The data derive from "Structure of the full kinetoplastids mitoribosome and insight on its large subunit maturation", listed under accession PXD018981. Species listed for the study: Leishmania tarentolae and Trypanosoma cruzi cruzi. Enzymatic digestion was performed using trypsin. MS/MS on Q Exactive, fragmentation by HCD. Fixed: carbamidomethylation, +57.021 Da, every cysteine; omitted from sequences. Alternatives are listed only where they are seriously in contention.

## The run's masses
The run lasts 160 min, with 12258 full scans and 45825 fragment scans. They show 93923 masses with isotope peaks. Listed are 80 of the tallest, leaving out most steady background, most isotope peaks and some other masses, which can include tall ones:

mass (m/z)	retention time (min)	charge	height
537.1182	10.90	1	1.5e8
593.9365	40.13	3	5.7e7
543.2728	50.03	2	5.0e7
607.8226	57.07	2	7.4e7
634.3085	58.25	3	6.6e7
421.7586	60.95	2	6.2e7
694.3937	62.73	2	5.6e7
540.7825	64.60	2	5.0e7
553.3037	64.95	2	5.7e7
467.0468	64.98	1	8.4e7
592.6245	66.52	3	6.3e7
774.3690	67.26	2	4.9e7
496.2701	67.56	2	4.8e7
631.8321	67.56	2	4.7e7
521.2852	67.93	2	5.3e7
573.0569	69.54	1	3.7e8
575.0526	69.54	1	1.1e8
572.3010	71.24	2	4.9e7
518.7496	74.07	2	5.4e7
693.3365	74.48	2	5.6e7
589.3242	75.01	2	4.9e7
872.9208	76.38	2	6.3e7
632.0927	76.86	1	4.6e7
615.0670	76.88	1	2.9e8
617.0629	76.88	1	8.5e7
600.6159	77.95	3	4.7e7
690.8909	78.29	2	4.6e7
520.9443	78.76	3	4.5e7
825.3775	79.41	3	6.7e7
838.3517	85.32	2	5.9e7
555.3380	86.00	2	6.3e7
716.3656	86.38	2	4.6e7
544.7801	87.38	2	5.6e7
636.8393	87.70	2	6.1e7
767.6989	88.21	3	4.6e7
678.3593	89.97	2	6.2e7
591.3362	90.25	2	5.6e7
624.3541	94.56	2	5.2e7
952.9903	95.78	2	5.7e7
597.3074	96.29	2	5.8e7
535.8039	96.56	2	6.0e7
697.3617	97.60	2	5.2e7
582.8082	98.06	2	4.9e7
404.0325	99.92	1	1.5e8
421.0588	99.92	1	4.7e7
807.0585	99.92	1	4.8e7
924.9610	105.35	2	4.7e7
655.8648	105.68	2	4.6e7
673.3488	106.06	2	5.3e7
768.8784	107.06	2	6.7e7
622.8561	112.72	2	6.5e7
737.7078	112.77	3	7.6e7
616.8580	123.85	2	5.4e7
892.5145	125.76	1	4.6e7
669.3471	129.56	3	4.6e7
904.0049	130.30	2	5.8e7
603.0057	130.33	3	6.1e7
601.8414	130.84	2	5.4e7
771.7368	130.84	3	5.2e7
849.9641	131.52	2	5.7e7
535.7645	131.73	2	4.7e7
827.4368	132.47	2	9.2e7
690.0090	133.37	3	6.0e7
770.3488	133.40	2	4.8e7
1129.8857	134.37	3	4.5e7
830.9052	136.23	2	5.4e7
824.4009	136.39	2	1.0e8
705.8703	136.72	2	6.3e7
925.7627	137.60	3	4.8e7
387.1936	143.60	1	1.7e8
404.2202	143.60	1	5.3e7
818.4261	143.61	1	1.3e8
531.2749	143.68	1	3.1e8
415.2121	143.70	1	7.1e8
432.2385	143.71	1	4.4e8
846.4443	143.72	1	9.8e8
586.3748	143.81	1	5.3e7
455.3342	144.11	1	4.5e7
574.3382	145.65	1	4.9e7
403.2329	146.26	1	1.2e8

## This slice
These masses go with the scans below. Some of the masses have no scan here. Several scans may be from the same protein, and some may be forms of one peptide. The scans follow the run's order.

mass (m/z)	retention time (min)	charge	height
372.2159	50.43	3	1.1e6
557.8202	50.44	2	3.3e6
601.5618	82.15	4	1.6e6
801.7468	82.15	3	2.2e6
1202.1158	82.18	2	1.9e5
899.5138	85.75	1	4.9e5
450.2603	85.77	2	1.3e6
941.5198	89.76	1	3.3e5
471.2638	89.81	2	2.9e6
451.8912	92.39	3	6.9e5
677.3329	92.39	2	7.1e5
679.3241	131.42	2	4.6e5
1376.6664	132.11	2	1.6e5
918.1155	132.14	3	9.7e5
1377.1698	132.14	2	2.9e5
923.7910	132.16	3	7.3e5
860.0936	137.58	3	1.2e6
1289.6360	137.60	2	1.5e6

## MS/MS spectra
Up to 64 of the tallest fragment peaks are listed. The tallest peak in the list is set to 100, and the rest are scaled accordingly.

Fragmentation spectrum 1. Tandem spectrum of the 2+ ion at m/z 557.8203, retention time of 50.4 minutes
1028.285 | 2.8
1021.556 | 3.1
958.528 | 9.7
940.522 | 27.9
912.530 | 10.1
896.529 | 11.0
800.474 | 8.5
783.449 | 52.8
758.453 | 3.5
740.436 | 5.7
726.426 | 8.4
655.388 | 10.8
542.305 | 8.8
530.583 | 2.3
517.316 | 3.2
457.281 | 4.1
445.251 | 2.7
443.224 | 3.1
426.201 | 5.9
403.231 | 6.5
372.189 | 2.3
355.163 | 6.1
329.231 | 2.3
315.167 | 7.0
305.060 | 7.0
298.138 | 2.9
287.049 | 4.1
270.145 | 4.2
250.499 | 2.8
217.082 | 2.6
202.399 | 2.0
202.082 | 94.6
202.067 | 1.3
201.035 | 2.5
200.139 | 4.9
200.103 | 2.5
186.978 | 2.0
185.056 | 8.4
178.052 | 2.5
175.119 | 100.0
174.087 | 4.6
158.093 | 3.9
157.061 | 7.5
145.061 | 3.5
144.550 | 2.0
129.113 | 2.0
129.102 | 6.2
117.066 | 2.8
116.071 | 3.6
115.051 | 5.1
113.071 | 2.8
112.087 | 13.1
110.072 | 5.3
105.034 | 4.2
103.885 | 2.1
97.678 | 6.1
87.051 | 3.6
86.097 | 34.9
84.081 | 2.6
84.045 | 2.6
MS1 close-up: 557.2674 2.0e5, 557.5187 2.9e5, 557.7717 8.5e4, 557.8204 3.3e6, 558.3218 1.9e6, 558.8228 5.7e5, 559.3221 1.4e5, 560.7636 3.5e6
Explained peaks: 175.119 = y1, 403.231 = y3, 800.474 = y7, 457.281 = y8²⁺, 202.082 = b2, 315.167 = b3, 372.189 = b4, 443.224 = b5, 940.522 = b9, 158.093 = y1-NH3, 542.305 = y4-NH3, 655.388 = y5-NH3, 726.426 = y6-NH3, 783.449 = y7-NH3, 896.529 = y8-NH3, 185.056 = b2-NH3, 298.138 = b3-NH3, 355.163 = b4-NH3, 426.201 = b5-NH3, 174.087 = a2, 912.530 = a9, 84.045 = imm E-H2O, 86.097 = imm L/I, 112.087 = imm R-NH3, 129.113 = imm R
Candidates, best first:
1. SNIGAIRVER 99%

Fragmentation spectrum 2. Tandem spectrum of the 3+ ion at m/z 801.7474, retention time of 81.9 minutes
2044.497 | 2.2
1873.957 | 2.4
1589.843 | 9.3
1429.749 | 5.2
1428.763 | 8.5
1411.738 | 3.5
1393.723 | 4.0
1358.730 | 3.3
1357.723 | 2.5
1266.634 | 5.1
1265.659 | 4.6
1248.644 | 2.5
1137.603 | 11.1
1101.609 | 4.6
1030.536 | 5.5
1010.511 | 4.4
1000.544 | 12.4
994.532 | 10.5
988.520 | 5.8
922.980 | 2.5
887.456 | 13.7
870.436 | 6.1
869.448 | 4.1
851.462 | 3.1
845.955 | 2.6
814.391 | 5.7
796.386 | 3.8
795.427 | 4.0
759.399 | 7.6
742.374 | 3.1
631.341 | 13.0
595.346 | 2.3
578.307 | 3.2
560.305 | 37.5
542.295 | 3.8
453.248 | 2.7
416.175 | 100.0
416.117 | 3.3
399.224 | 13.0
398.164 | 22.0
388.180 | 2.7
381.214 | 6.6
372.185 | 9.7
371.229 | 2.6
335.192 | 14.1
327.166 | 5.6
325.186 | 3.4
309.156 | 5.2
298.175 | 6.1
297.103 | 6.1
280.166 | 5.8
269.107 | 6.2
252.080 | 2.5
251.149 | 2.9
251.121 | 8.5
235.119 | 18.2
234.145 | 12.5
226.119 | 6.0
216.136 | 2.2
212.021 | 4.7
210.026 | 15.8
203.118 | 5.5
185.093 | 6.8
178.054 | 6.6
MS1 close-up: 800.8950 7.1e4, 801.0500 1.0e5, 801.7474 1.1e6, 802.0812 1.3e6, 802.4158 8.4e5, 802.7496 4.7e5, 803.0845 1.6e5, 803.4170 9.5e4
Explained peaks: 234.145 = y2, 335.192 = y3, 560.305 = y5, 631.341 = y6, 759.399 = y7, 887.456 = y8, 1000.544 = y9, 1137.603 = y10, 1265.659 = y11, 1393.723 = y12, 1589.843 = y14, 795.427 = y14²⁺, 845.955 = y15²⁺, 994.532 = y18²⁺, 416.175 = b3, 814.391 = b7, 1010.511 = b9, 1266.634 = b11, 216.136 = y2-H2O, 542.295 = y5-H2O, 742.374 = y7-NH3, 869.448 = y8-H2O, 870.436 = y8-NH3, 398.164 = b3-H2O, 796.386 = b7-H2O, 251.121 = a2, 388.180 = a3, 185.093 = int(PS), 226.119 = int(PQ), 235.119 = int(HP), 251.149 = int(HL), 269.107 = int(MH), 280.166 = int(PSL-H2O), 298.175 = int(PSL), 309.156 = int(PQT-H2O), 325.186 = int(PVQ), 327.166 = int(PQT), 399.224 = int(PSLT), 453.248 = int(PVQQ), 595.346 = int(PSLTPV)
Candidates, best first:
1. FMHPSLTPVQQHLQQAPQTSK 99%

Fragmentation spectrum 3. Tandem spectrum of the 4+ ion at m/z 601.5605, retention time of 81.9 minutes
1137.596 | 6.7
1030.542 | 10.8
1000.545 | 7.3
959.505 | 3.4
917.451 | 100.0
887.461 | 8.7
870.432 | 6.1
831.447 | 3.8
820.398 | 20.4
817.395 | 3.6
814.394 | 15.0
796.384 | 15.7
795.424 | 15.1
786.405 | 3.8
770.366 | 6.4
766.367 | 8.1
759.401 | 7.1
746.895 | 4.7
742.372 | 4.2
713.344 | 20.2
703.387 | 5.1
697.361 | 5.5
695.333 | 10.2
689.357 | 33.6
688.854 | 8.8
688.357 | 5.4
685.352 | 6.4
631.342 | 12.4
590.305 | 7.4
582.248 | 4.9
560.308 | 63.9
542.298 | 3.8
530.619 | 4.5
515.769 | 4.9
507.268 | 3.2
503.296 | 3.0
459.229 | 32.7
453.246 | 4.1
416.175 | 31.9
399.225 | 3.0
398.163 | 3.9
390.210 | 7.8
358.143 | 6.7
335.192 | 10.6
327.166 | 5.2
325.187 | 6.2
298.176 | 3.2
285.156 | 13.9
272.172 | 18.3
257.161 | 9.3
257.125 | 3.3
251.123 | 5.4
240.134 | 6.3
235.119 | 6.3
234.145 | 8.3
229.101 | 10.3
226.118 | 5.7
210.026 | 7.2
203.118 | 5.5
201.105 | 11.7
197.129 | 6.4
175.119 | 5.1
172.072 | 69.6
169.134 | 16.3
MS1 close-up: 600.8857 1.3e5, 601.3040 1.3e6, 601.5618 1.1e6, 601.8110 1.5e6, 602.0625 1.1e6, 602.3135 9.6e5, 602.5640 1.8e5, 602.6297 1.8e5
Same neutral mass as scan 2, at another charge and at about the same time. Shared peaks include scan 2's y3, y5, y6, y7, y8, y9, y10 and y14²⁺.
Explained peaks: 234.145 = y2, 335.192 = y3, 560.308 = y5, 631.342 = y6, 759.401 = y7, 887.461 = y8, 1000.545 = y9, 1137.596 = y10, 697.361 = y12²⁺, 746.895 = y13²⁺, 795.424 = y14²⁺, 530.619 = y14³⁺, 416.175 = b3, 713.344 = b6, 814.394 = b7, 542.298 = y5-H2O, 742.372 = y7-NH3, 870.432 = y8-NH3, 688.357 = y12-H2O²⁺, 688.854 = y12-NH3²⁺, 398.163 = b3-H2O, 582.248 = b5-H2O, 695.333 = b6-H2O, 796.384 = b7-H2O, 251.123 = a2, 685.352 = a6, 298.176 = int(PSL), 325.187 = int(PVQ), 327.166 = int(PQT), 399.225 = int(PSLT), 453.246 = int(PVQQ), 507.268 = int(QQHL), 590.305 = int(PVQQH), 703.387 = int(PVQQHL)
Candidates, best first:
1. FMHPSLTPVQQHLQQAPQTSK 99%

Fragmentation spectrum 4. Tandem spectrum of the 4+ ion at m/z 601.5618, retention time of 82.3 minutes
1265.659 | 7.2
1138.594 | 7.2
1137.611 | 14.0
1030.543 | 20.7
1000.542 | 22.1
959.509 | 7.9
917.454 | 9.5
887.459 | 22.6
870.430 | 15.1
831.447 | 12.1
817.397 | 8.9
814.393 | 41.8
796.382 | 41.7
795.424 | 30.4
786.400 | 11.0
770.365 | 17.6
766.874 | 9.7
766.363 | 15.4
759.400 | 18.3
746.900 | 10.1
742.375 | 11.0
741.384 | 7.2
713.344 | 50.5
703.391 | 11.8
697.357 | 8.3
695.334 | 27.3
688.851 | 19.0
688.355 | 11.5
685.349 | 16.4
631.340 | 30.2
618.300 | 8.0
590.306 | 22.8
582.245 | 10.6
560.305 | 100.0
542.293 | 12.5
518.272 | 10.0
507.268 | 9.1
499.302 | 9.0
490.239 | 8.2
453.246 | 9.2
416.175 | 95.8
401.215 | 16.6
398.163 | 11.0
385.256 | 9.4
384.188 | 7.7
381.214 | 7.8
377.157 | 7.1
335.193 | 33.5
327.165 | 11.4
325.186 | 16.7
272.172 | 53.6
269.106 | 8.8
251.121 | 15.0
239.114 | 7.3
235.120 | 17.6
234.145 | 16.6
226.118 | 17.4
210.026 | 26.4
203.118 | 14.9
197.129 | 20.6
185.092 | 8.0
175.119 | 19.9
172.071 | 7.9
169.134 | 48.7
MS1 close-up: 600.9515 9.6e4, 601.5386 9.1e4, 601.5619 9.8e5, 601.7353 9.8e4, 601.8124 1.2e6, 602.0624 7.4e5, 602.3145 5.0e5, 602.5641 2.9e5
Same neutral mass as scan 2, at another charge and at about the same time. Shared peaks include scan 2's y5, y6, y7, y8, y9, y10, y11 and y14²⁺.
Explained peaks: 234.145 = y2, 335.193 = y3, 560.305 = y5, 631.340 = y6, 759.400 = y7, 887.459 = y8, 1000.542 = y9, 1137.611 = y10, 1265.659 = y11, 697.357 = y12²⁺, 746.900 = y13²⁺, 795.424 = y14²⁺, 416.175 = b3, 713.344 = b6, 814.393 = b7, 542.293 = y5-H2O, 741.384 = y7-H2O, 742.375 = y7-NH3, 870.430 = y8-NH3, 688.355 = y12-H2O²⁺, 688.851 = y12-NH3²⁺, 398.163 = b3-H2O, 582.245 = b5-H2O, 695.334 = b6-H2O, 796.382 = b7-H2O, 251.121 = a2, 685.349 = a6, 786.400 = a7, 169.134 = int(PV-CO), 185.092 = int(PS), 197.129 = int(PV), 226.118 = int(PQ), 235.120 = int(HP), 269.106 = int(MH), 325.186 = int(PVQ), 327.165 = int(PQT), 453.246 = int(PVQQ), 507.268 = int(QQHL), 590.306 = int(PVQQH), 703.391 = int(PVQQHL)
Candidates, best first:
1. FMHPSLTPVQQHLQQAPQTSK 99%

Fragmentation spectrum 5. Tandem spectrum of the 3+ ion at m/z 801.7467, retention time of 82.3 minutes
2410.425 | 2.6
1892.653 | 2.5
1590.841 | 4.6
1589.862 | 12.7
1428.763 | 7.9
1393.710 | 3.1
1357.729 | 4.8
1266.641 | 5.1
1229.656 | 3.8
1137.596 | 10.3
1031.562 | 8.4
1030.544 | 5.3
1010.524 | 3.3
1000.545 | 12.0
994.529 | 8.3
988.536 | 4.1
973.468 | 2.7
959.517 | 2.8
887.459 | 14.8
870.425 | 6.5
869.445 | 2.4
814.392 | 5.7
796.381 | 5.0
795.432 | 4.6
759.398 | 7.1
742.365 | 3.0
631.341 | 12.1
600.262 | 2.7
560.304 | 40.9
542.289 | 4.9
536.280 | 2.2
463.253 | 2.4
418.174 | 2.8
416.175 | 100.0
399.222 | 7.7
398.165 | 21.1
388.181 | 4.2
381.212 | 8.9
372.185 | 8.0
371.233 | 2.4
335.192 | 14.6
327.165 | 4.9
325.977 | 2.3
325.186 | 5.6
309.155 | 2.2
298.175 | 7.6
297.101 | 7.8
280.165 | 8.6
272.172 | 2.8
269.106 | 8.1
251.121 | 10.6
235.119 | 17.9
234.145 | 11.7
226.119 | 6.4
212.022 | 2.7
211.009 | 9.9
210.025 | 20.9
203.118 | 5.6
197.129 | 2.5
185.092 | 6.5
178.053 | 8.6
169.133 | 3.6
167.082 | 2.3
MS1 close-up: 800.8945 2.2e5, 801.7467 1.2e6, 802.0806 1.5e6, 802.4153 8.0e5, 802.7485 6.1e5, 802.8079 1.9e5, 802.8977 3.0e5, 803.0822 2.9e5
The same neutral mass as scan 4, at another charge and at about the same time. Shared peaks include scan 4's y3, y5, y6, y7, y8, y9, y10 and y14²⁺.
Explained peaks: 234.145 = y2, 335.192 = y3, 463.253 = y4, 560.304 = y5, 631.341 = y6, 759.398 = y7, 887.459 = y8, 1000.545 = y9, 1137.596 = y10, 1393.710 = y12, 1589.862 = y14, 795.432 = y14²⁺, 994.529 = y18²⁺, 416.175 = b3, 600.262 = b5, 814.392 = b7, 1010.524 = b9, 1266.641 = b11, 542.289 = y5-H2O, 742.365 = y7-NH3, 869.445 = y8-H2O, 870.425 = y8-NH3, 398.165 = b3-H2O, 796.381 = b7-H2O, 251.121 = a2, 388.181 = a3, 167.082 = int(PS-H2O), 169.133 = int(PV-CO), 185.092 = int(PS), 197.129 = int(PV), 226.119 = int(PQ), 235.119 = int(HP), 269.106 = int(MH), 280.165 = int(PSL-H2O), 298.175 = int(PSL), 309.155 = int(PQT-H2O), 325.186 = int(PVQ), 327.165 = int(PQT), 399.222 = int(PSLT)
Candidates, best first:
1. FMHPSLTPVQQHLQQAPQTSK 99%

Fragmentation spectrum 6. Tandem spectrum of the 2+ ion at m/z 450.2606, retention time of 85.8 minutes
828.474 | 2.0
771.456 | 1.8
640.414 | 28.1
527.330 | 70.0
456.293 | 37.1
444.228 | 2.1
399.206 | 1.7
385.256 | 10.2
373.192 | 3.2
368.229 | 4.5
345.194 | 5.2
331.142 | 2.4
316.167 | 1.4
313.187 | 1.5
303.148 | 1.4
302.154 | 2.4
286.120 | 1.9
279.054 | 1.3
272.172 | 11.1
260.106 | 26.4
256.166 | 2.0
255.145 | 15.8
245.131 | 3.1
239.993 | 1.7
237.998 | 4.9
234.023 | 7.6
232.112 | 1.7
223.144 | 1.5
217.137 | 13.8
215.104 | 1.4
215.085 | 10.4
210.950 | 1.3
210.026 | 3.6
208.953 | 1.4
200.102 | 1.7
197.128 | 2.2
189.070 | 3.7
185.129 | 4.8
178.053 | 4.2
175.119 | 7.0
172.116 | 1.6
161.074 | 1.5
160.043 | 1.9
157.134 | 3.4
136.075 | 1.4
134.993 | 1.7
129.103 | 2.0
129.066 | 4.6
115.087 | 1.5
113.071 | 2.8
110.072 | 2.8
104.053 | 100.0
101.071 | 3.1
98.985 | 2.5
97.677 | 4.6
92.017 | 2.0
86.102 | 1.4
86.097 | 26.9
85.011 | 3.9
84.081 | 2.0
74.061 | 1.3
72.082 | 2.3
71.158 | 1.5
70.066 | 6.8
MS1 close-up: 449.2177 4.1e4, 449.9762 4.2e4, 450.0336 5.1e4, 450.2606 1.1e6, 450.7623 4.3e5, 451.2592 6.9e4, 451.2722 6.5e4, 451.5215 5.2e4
Explained peaks: 175.119 = y1, 272.172 = y2, 385.256 = y3, 456.293 = y4, 527.330 = y5, 640.414 = y6, 771.456 = y7, 828.474 = y8, 129.066 = b2, 260.106 = b3, 373.192 = b4, 444.228 = b5, 255.145 = y2-NH3, 368.229 = y3-NH3, 101.071 = a2, 232.112 = a3, 345.194 = a4, 157.134 = int(LA-CO), 161.074 = int(GM-CO), 185.129 = int(LA), 189.070 = int(GM), 217.137 = int(ML-CO), 245.131 = int(ML), 256.166 = int(LAA), 302.154 = int(GML), 316.167 = int(MLA), 70.066 = imm P, 86.097 = imm L/I, 104.053 = imm M
Candidates, best first:
1. AGMLAALPR 99%

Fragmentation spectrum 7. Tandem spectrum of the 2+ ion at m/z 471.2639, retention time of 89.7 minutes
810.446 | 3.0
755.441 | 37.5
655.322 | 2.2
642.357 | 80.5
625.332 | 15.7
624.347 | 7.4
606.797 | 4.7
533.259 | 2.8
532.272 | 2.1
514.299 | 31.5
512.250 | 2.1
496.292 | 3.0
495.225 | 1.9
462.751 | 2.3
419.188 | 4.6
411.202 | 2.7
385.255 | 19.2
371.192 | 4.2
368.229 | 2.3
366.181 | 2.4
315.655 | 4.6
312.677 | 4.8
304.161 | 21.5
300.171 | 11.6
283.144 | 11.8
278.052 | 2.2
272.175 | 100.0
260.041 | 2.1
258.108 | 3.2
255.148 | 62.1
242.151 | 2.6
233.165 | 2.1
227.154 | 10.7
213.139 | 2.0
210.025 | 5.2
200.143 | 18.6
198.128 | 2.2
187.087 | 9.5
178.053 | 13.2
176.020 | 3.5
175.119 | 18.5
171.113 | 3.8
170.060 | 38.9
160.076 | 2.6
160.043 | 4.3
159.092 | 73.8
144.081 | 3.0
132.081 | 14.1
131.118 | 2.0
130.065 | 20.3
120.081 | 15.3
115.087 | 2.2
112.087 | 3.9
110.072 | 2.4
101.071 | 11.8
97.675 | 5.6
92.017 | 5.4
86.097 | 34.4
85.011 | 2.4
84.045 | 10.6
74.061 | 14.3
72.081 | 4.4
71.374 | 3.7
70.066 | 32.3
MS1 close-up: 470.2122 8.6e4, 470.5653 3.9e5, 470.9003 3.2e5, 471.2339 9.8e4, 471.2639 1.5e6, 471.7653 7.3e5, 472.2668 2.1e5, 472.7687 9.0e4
Explained peaks: 175.119 = y1, 272.175 = y2, 385.255 = y3, 514.299 = y4, 642.357 = y5, 755.441 = y6, 300.171 = b2, 255.148 = y2-NH3, 368.229 = y3-NH3, 496.292 = y4-H2O, 624.347 = y5-H2O, 625.332 = y5-NH3, 312.677 = y5-H2O²⁺, 411.202 = b3-NH3, 462.751 = precursor-NH3²⁺, 242.151 = int(LQ), 258.108 = int(QE), 371.192 = int(LQE), 70.066 = imm P, 84.045 = imm E-H2O, 86.097 = imm L/I, 101.071 = imm Q, 112.087 = imm R-NH3, 159.092 = imm W
Candidates, best first:
1. WLQELPR 99%

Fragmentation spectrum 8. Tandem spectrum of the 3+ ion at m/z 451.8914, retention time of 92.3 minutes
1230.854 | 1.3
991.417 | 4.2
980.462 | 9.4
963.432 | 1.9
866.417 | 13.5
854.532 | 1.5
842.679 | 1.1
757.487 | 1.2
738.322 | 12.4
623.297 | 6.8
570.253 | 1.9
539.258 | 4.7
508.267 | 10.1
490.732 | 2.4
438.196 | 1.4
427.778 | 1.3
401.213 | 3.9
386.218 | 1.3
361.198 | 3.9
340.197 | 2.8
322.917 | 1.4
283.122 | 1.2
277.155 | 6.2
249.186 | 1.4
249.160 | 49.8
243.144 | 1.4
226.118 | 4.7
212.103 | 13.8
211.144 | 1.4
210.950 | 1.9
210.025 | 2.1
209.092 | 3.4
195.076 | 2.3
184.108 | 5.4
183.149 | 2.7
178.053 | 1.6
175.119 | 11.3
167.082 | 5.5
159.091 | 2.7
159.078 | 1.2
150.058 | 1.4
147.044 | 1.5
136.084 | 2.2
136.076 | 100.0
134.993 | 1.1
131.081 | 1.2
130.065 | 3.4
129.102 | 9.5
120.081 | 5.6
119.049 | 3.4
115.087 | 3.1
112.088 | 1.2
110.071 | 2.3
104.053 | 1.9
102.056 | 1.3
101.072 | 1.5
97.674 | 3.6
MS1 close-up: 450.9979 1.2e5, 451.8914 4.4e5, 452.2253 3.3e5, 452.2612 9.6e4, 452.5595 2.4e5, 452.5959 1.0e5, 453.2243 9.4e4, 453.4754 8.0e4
Explained peaks: 175.119 = y1, 361.198 = y2, 508.267 = y3, 623.297 = y4, 738.322 = y5, 866.417 = y6, 980.462 = y7, 490.732 = y7²⁺, 539.258 = y8²⁺, 277.155 = b2, 963.432 = y7-NH3, 249.160 = a2, 183.149 = int(LP-CO), 184.108 = int(PN-CO), 211.144 = int(LP), 212.103 = int(PN), 243.144 = int(NK), 340.197 = int(PNK), 570.253 = int(PNKDD), 112.088 = imm R-NH3, 120.081 = imm F, 136.076 = imm Y, 159.091 = imm W
Candidates, best first:
1. YLPNKDDFWR 99%

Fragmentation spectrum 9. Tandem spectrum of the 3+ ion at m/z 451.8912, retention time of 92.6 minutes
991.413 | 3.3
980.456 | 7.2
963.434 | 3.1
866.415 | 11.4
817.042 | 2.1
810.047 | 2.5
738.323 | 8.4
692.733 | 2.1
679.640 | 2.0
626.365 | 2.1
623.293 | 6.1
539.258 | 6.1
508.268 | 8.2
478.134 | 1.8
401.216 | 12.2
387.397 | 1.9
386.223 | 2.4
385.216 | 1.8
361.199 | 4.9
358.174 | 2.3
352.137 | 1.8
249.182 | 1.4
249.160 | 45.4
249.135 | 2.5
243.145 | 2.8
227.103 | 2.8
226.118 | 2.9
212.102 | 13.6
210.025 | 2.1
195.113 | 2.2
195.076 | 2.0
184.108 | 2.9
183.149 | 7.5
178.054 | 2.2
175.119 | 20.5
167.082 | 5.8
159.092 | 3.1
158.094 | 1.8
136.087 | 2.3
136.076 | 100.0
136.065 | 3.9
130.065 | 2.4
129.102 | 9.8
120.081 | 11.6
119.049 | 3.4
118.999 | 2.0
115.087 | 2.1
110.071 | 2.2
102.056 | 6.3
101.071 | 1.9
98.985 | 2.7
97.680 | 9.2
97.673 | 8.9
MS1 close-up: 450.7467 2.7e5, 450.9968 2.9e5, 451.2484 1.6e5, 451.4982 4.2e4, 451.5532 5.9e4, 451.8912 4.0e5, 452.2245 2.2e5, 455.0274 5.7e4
The same precursor as scan 8 and at about the same time. Recurring here: that scan's y1, y2, y3, y4, y5, y6, y7 and y8²⁺.
Explained peaks: 175.119 = y1, 361.199 = y2, 508.268 = y3, 623.293 = y4, 738.323 = y5, 866.415 = y6, 980.456 = y7, 539.258 = y8²⁺, 158.094 = y1-NH3, 963.434 = y7-NH3, 249.160 = a2, 184.108 = int(PN-CO), 212.102 = int(PN), 243.145 = int(NK), 358.174 = int(NKD), 120.081 = imm F, 136.076 = imm Y, 159.092 = imm W
Candidates, best first:
1. YLPNKDDFWR 99%

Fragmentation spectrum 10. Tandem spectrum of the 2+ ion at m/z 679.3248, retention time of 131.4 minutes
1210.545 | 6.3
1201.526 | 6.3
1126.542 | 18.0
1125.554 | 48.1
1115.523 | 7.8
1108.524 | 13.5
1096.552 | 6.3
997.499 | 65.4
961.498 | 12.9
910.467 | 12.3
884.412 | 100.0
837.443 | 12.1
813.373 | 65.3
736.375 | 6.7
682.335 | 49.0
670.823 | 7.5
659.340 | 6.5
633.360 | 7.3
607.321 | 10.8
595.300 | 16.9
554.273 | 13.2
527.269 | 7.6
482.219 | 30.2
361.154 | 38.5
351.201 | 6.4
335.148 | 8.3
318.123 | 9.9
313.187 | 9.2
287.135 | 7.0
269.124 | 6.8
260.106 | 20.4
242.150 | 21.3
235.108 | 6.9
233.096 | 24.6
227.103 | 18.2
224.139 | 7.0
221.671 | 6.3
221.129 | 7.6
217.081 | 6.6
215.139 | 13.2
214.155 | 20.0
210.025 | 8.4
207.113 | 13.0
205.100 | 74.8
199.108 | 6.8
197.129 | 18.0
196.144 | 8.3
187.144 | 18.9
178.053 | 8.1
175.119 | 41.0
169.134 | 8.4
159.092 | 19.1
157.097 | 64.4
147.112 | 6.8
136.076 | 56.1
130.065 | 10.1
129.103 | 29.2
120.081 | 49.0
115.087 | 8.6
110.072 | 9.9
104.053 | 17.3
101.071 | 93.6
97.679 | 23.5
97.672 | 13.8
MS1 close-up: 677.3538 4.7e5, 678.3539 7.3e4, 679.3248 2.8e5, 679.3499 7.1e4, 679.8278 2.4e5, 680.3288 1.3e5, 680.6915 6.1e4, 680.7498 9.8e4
Explained peaks: 175.119 = y1, 335.148 = y2, 482.219 = y3, 595.300 = y4, 682.335 = y5, 813.373 = y6, 884.412 = y7, 997.499 = y8, 1125.554 = y9, 233.096 = b2, 361.154 = b3, 318.123 = y2-NH3, 1108.524 = y9-NH3, 554.273 = y9-H2O²⁺, 527.269 = b5-H2O, 205.100 = a2, 214.155 = int(QL-CO), 242.150 = int(QL), 260.106 = int(MQ), 313.187 = int(QLA), 101.071 = imm Q, 104.053 = imm M, 120.081 = imm F
Candidates, best first:
1. TMQLAMSLFCR 99%

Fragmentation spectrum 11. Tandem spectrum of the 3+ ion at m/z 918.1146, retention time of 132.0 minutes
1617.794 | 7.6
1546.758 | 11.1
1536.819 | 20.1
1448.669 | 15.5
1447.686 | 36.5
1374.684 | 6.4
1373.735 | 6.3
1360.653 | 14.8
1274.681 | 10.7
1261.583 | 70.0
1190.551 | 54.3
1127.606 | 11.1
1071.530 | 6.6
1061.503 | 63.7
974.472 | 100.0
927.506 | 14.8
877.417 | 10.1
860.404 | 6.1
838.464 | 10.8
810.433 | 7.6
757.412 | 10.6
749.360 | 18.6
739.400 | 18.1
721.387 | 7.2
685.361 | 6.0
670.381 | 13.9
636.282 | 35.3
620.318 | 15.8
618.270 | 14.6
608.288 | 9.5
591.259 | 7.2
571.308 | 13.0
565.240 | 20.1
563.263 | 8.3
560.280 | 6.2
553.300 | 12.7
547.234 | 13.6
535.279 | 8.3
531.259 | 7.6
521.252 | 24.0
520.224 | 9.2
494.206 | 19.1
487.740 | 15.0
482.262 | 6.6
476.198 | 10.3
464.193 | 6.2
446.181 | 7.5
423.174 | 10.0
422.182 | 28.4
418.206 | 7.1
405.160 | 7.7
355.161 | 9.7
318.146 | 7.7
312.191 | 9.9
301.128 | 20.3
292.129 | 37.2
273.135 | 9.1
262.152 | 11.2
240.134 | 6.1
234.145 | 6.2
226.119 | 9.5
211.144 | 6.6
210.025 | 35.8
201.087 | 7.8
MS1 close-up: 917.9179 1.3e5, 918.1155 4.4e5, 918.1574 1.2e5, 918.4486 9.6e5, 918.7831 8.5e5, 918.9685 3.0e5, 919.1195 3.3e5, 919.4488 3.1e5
Explained peaks: 262.152 = y2, 422.182 = y3, 521.252 = y4, 620.318 = y5, 749.360 = y6, 877.417 = y7, 974.472 = y8, 487.740 = y8²⁺, 1061.503 = y9, 531.259 = y9²⁺, 1190.551 = y10, 1261.583 = y11, 1360.653 = y12, 1447.686 = y13, 1546.758 = y14, 1617.794 = y15, 292.129 = b3, 423.174 = b4, 494.206 = b5, 565.240 = b6, 636.282 = b7, 860.404 = y7-NH3, 405.160 = b4-H2O, 476.198 = b5-H2O, 547.234 = b6-H2O, 618.270 = b7-H2O, 1374.684 = b15-H2O, 608.288 = a7, 201.087 = int(AE), 211.144 = int(PI), 226.119 = int(PQ), 240.134 = int(AAP), 312.191 = int(PIT), 355.161 = int(PQE), 553.300 = int(PQEVV), 571.308 = int(PITSTA)
Candidates, best first:
1. SGFMAAAPITSTAVSVAESPQEVVCSR 99%
Probably mixed in: HYYVFSILEPNIEGR (2+, m/z 918.97): 301.128 = b2, 464.193 = b3, 563.263 = b4, 685.361 = y6, 1127.606 = y10, 1274.681 = y11, 1373.735 = y12

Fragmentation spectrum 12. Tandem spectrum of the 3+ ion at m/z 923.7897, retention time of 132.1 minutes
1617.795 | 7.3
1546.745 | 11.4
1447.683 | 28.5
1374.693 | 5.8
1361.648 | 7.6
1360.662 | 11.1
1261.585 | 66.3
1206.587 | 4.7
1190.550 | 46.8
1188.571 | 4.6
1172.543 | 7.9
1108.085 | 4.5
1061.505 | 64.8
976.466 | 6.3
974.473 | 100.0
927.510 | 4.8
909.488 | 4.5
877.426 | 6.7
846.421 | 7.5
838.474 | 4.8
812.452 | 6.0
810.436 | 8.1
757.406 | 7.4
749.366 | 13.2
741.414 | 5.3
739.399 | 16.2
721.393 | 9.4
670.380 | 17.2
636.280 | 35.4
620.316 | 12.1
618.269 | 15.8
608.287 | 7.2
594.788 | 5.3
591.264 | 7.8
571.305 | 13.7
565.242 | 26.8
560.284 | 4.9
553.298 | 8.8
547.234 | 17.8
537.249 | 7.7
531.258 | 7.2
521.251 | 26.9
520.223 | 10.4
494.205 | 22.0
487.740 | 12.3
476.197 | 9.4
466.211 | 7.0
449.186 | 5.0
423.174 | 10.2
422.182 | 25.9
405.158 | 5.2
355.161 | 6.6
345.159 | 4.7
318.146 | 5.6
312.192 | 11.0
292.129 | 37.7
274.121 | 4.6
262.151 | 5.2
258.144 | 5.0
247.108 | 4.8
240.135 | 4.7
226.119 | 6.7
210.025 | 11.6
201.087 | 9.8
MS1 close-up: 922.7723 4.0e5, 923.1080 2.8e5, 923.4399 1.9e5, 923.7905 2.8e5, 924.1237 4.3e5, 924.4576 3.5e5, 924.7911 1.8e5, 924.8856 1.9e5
Explained peaks: 262.151 = y2, 422.182 = y3, 521.251 = y4, 620.316 = y5, 749.366 = y6, 877.426 = y7, 974.473 = y8, 487.740 = y8²⁺, 1061.505 = y9, 531.258 = y9²⁺, 1190.550 = y10, 1261.585 = y11, 1360.662 = y12, 1447.683 = y13, 1546.745 = y14, 1617.795 = y15, 292.129 = b3, 423.174 = b4, 494.205 = b5, 565.242 = b6, 636.280 = b7, 1172.543 = y10-H2O, 274.121 = b3-H2O, 405.158 = b4-H2O, 476.197 = b5-H2O, 547.234 = b6-H2O, 618.269 = b7-H2O, 466.211 = a5, 537.249 = a6, 608.287 = a7, 201.087 = int(AE), 226.119 = int(PQ), 240.135 = int(AVS-H2O), 258.144 = int(AVS), 345.159 = int(MAAA), 355.161 = int(PQE), 553.298 = int(PQEVV)
Candidates, best first:
1. SGFMAAAP(ox)ITSTAVSVAESPQEVVCSR selected as M+1 90%

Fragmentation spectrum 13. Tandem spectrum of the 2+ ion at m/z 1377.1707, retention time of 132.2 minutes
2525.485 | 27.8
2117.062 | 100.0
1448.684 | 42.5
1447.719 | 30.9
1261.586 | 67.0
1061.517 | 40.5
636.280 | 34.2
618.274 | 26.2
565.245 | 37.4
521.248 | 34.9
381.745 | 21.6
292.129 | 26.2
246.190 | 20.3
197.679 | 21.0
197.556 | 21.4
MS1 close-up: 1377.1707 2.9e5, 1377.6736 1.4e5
Explained peaks: 521.248 = y4, 1061.517 = y9, 1261.586 = y11, 2117.062 = y20, 292.129 = b3, 565.245 = b6, 636.280 = b7, 618.274 = b7-H2O
Candidates, best first:
1. SGFMAAAPITSTAVSVAESPQEVVCSR selected as M+1 60%

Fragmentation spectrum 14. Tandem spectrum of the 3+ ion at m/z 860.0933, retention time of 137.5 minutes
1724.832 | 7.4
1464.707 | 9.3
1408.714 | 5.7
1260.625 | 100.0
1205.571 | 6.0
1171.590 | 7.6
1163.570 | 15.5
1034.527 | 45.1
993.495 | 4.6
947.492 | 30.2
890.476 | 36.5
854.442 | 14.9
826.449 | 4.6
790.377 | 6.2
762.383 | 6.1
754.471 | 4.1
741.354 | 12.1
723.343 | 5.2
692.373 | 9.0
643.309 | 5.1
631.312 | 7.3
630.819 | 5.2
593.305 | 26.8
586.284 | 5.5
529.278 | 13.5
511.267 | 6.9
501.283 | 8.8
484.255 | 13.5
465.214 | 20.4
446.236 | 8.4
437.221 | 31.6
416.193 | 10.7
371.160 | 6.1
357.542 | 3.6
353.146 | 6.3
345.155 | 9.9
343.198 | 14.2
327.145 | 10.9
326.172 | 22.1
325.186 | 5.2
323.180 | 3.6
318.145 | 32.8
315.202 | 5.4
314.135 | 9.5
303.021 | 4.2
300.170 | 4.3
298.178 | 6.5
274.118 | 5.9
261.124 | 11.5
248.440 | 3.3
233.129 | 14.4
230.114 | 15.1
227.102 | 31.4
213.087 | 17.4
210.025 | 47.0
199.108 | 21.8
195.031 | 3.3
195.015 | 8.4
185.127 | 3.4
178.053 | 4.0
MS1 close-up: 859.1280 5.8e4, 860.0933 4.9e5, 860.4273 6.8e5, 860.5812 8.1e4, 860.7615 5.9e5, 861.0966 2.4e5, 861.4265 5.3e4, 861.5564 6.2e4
Explained peaks: 446.236 = y4, 593.305 = y5, 692.373 = y6, 890.476 = y8, 947.492 = y9, 1034.527 = y10, 1163.570 = y11, 1260.625 = y12, 630.819 = y12²⁺, 1464.707 = y14, 1724.832 = y16, 274.118 = b2, 345.155 = b3, 416.193 = b4, 529.278 = b5, 741.354 = b7, 854.442 = b8, 1171.590 = b11, 327.145 = b3-H2O, 511.267 = b5-H2O, 723.343 = b7-H2O, 501.283 = a5, 826.449 = a8, 185.127 = int(AL), 199.108 = int(PT), 213.087 = int(PD), 227.102 = int(PE), 230.114 = int(SAA), 233.129 = int(PY-CO), 261.124 = int(PY), 298.178 = int(PTV), 314.135 = int(PES), 318.145 = int(PYG), 326.172 = int(LPD), 343.198 = int(SAAL), 465.214 = int(PYGF), 586.284 = int(PDIPY), 643.309 = int(PDIPYG)
Candidates, best first:
1. WSAALPDIPYGFPESGPTVFAAER 99%

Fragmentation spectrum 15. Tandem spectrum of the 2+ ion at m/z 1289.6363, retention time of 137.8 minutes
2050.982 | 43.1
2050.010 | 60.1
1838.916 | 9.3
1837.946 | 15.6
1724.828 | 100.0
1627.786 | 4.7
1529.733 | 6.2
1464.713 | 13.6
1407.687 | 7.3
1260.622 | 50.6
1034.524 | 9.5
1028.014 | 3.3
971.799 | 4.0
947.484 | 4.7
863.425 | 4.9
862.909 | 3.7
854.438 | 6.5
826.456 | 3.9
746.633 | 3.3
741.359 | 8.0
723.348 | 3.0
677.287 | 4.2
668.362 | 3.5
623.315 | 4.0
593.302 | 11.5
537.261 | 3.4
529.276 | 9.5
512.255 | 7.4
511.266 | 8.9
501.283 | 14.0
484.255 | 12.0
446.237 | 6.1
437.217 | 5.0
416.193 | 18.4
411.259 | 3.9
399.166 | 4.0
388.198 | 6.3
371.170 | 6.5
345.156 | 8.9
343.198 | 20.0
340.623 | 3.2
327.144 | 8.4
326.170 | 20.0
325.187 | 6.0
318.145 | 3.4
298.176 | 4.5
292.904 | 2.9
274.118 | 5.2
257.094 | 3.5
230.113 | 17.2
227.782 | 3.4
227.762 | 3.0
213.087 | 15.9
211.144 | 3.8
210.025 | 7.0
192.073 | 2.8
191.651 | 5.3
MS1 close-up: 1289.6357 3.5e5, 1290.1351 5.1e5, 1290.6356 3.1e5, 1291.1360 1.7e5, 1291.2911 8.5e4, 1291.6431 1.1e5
The same neutral mass as scan 14, in a different charge state and at about the same time. The peaks in common include scan 14's b8, y4, y5, y9, y10, y12, y14 and y16.
Explained peaks: 446.237 = y4, 593.302 = y5, 947.484 = y9, 1034.524 = y10, 1260.622 = y12, 1407.687 = y13, 1464.713 = y14, 1627.786 = y15, 1724.828 = y16, 862.909 = y16²⁺, 1837.946 = y17, 2050.010 = y19, 274.118 = b2, 345.156 = b3, 416.193 = b4, 529.276 = b5, 741.359 = b7, 854.438 = b8, 327.144 = b3-H2O, 511.266 = b5-H2O, 723.348 = b7-H2O, 388.198 = a4, 501.283 = a5, 211.144 = int(LP), 213.087 = int(PD), 230.113 = int(SAA), 298.176 = int(PTV), 318.145 = int(PYG), 326.170 = int(LPD), 343.198 = int(SAAL)
Candidates, best first:
1. WSAALPDIPYGFPESGPTVFAAER 99%

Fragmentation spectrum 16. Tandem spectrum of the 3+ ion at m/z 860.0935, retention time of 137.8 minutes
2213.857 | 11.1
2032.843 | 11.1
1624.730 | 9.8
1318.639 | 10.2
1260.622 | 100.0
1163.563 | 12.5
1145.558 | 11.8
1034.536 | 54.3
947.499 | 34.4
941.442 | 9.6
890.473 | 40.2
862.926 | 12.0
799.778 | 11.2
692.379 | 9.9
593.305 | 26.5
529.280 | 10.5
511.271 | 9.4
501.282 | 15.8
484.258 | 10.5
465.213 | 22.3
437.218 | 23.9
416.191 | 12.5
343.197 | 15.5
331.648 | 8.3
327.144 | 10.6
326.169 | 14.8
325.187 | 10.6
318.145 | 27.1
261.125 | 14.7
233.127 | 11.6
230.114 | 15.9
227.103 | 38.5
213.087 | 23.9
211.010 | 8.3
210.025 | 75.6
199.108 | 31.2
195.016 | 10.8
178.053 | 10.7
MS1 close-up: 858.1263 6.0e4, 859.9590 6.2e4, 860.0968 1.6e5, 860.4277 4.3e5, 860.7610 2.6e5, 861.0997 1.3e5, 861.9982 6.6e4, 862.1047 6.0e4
The same precursor as scan 14 and at about the same time. Shared peaks include that scan's b5, y5, y6, y8, y9, y10, y11 and y12.
Explained peaks: 593.305 = y5, 692.379 = y6, 890.473 = y8, 947.499 = y9, 1034.536 = y10, 1163.563 = y11, 1260.622 = y12, 862.926 = y16²⁺, 416.191 = b4, 529.280 = b5, 1318.639 = b12, 1145.558 = y11-H2O, 327.144 = b3-H2O, 511.271 = b5-H2O, 501.282 = a5, 199.108 = int(PT), 213.087 = int(PD), 227.103 = int(PE), 230.114 = int(SAA), 233.127 = int(PY-CO), 261.125 = int(PY), 318.145 = int(PYG), 326.169 = int(LPD), 343.197 = int(SAAL), 465.213 = int(PYGF)
Candidates, best first:
1. WSAALPDIPYGFPESGPTVFAAER 90%

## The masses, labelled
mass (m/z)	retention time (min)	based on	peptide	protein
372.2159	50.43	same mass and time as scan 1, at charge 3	SNIGAIRVER	Uncharacterized protein (A0A640KKF8)
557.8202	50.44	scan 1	SNIGAIRVER	Uncharacterized protein (A0A640KKF8)
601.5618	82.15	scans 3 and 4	FMHPSLTPVQQHLQQAPQTSK	Uncharacterized protein (A0A640KKF8)
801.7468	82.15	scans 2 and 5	FMHPSLTPVQQHLQQAPQTSK	Uncharacterized protein (A0A640KKF8)
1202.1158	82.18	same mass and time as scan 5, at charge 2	FMHPSLTPVQQHLQQAPQTSK	Uncharacterized protein (A0A640KKF8)
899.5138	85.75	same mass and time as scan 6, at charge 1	AGMLAALPR	Uncharacterized protein (A0A640KKF8)
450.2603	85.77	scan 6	AGMLAALPR	Uncharacterized protein (A0A640KKF8)
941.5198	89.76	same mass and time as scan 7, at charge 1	WLQELPR	Uncharacterized protein (A0A640KKF8)
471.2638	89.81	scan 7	WLQELPR	Uncharacterized protein (A0A640KKF8)
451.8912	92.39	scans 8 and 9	YLPNKDDFWR	Uncharacterized protein (A0A640KKF8)
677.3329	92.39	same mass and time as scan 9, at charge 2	YLPNKDDFWR	Uncharacterized protein (A0A640KKF8)
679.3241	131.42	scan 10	TMQLAMSLFCR	Uncharacterized protein (A0A640KKF8)
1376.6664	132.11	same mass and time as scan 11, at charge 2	SGFMAAAPITSTAVSVAESPQEVVCSR	Uncharacterized protein (A0A640KKF8)
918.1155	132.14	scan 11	SGFMAAAPITSTAVSVAESPQEVVCSR	Uncharacterized protein (A0A640KKF8)
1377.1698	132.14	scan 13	SGFMAAAPITSTAVSVAESPQEVVCSR selected as M+1 (uncertain)	Uncharacterized protein (A0A640KKF8), if the peptide is right
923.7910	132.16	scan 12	SGFMAAAP(ox)ITSTAVSVAESPQEVVCSR selected as M+1	Uncharacterized protein (A0A640KKF8)
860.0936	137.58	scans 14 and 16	WSAALPDIPYGFPESGPTVFAAER	Uncharacterized protein (A0A640KKF8)
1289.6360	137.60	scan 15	WSAALPDIPYGFPESGPTVFAAER	Uncharacterized protein (A0A640KKF8)

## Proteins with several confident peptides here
- Scans 1, 2, 3, 4, 5, 6, 7, 8, 9, 10, 11, 12, 14, 15 and 16: 8 peptides of Uncharacterized protein (LtaPh_2009600, A0A640KKF8). These scans cover residues 80-103, 111-117, 128-147, 299-319, 380-417 and 461-469 of its 713 residues. Scan 13 may belong here too.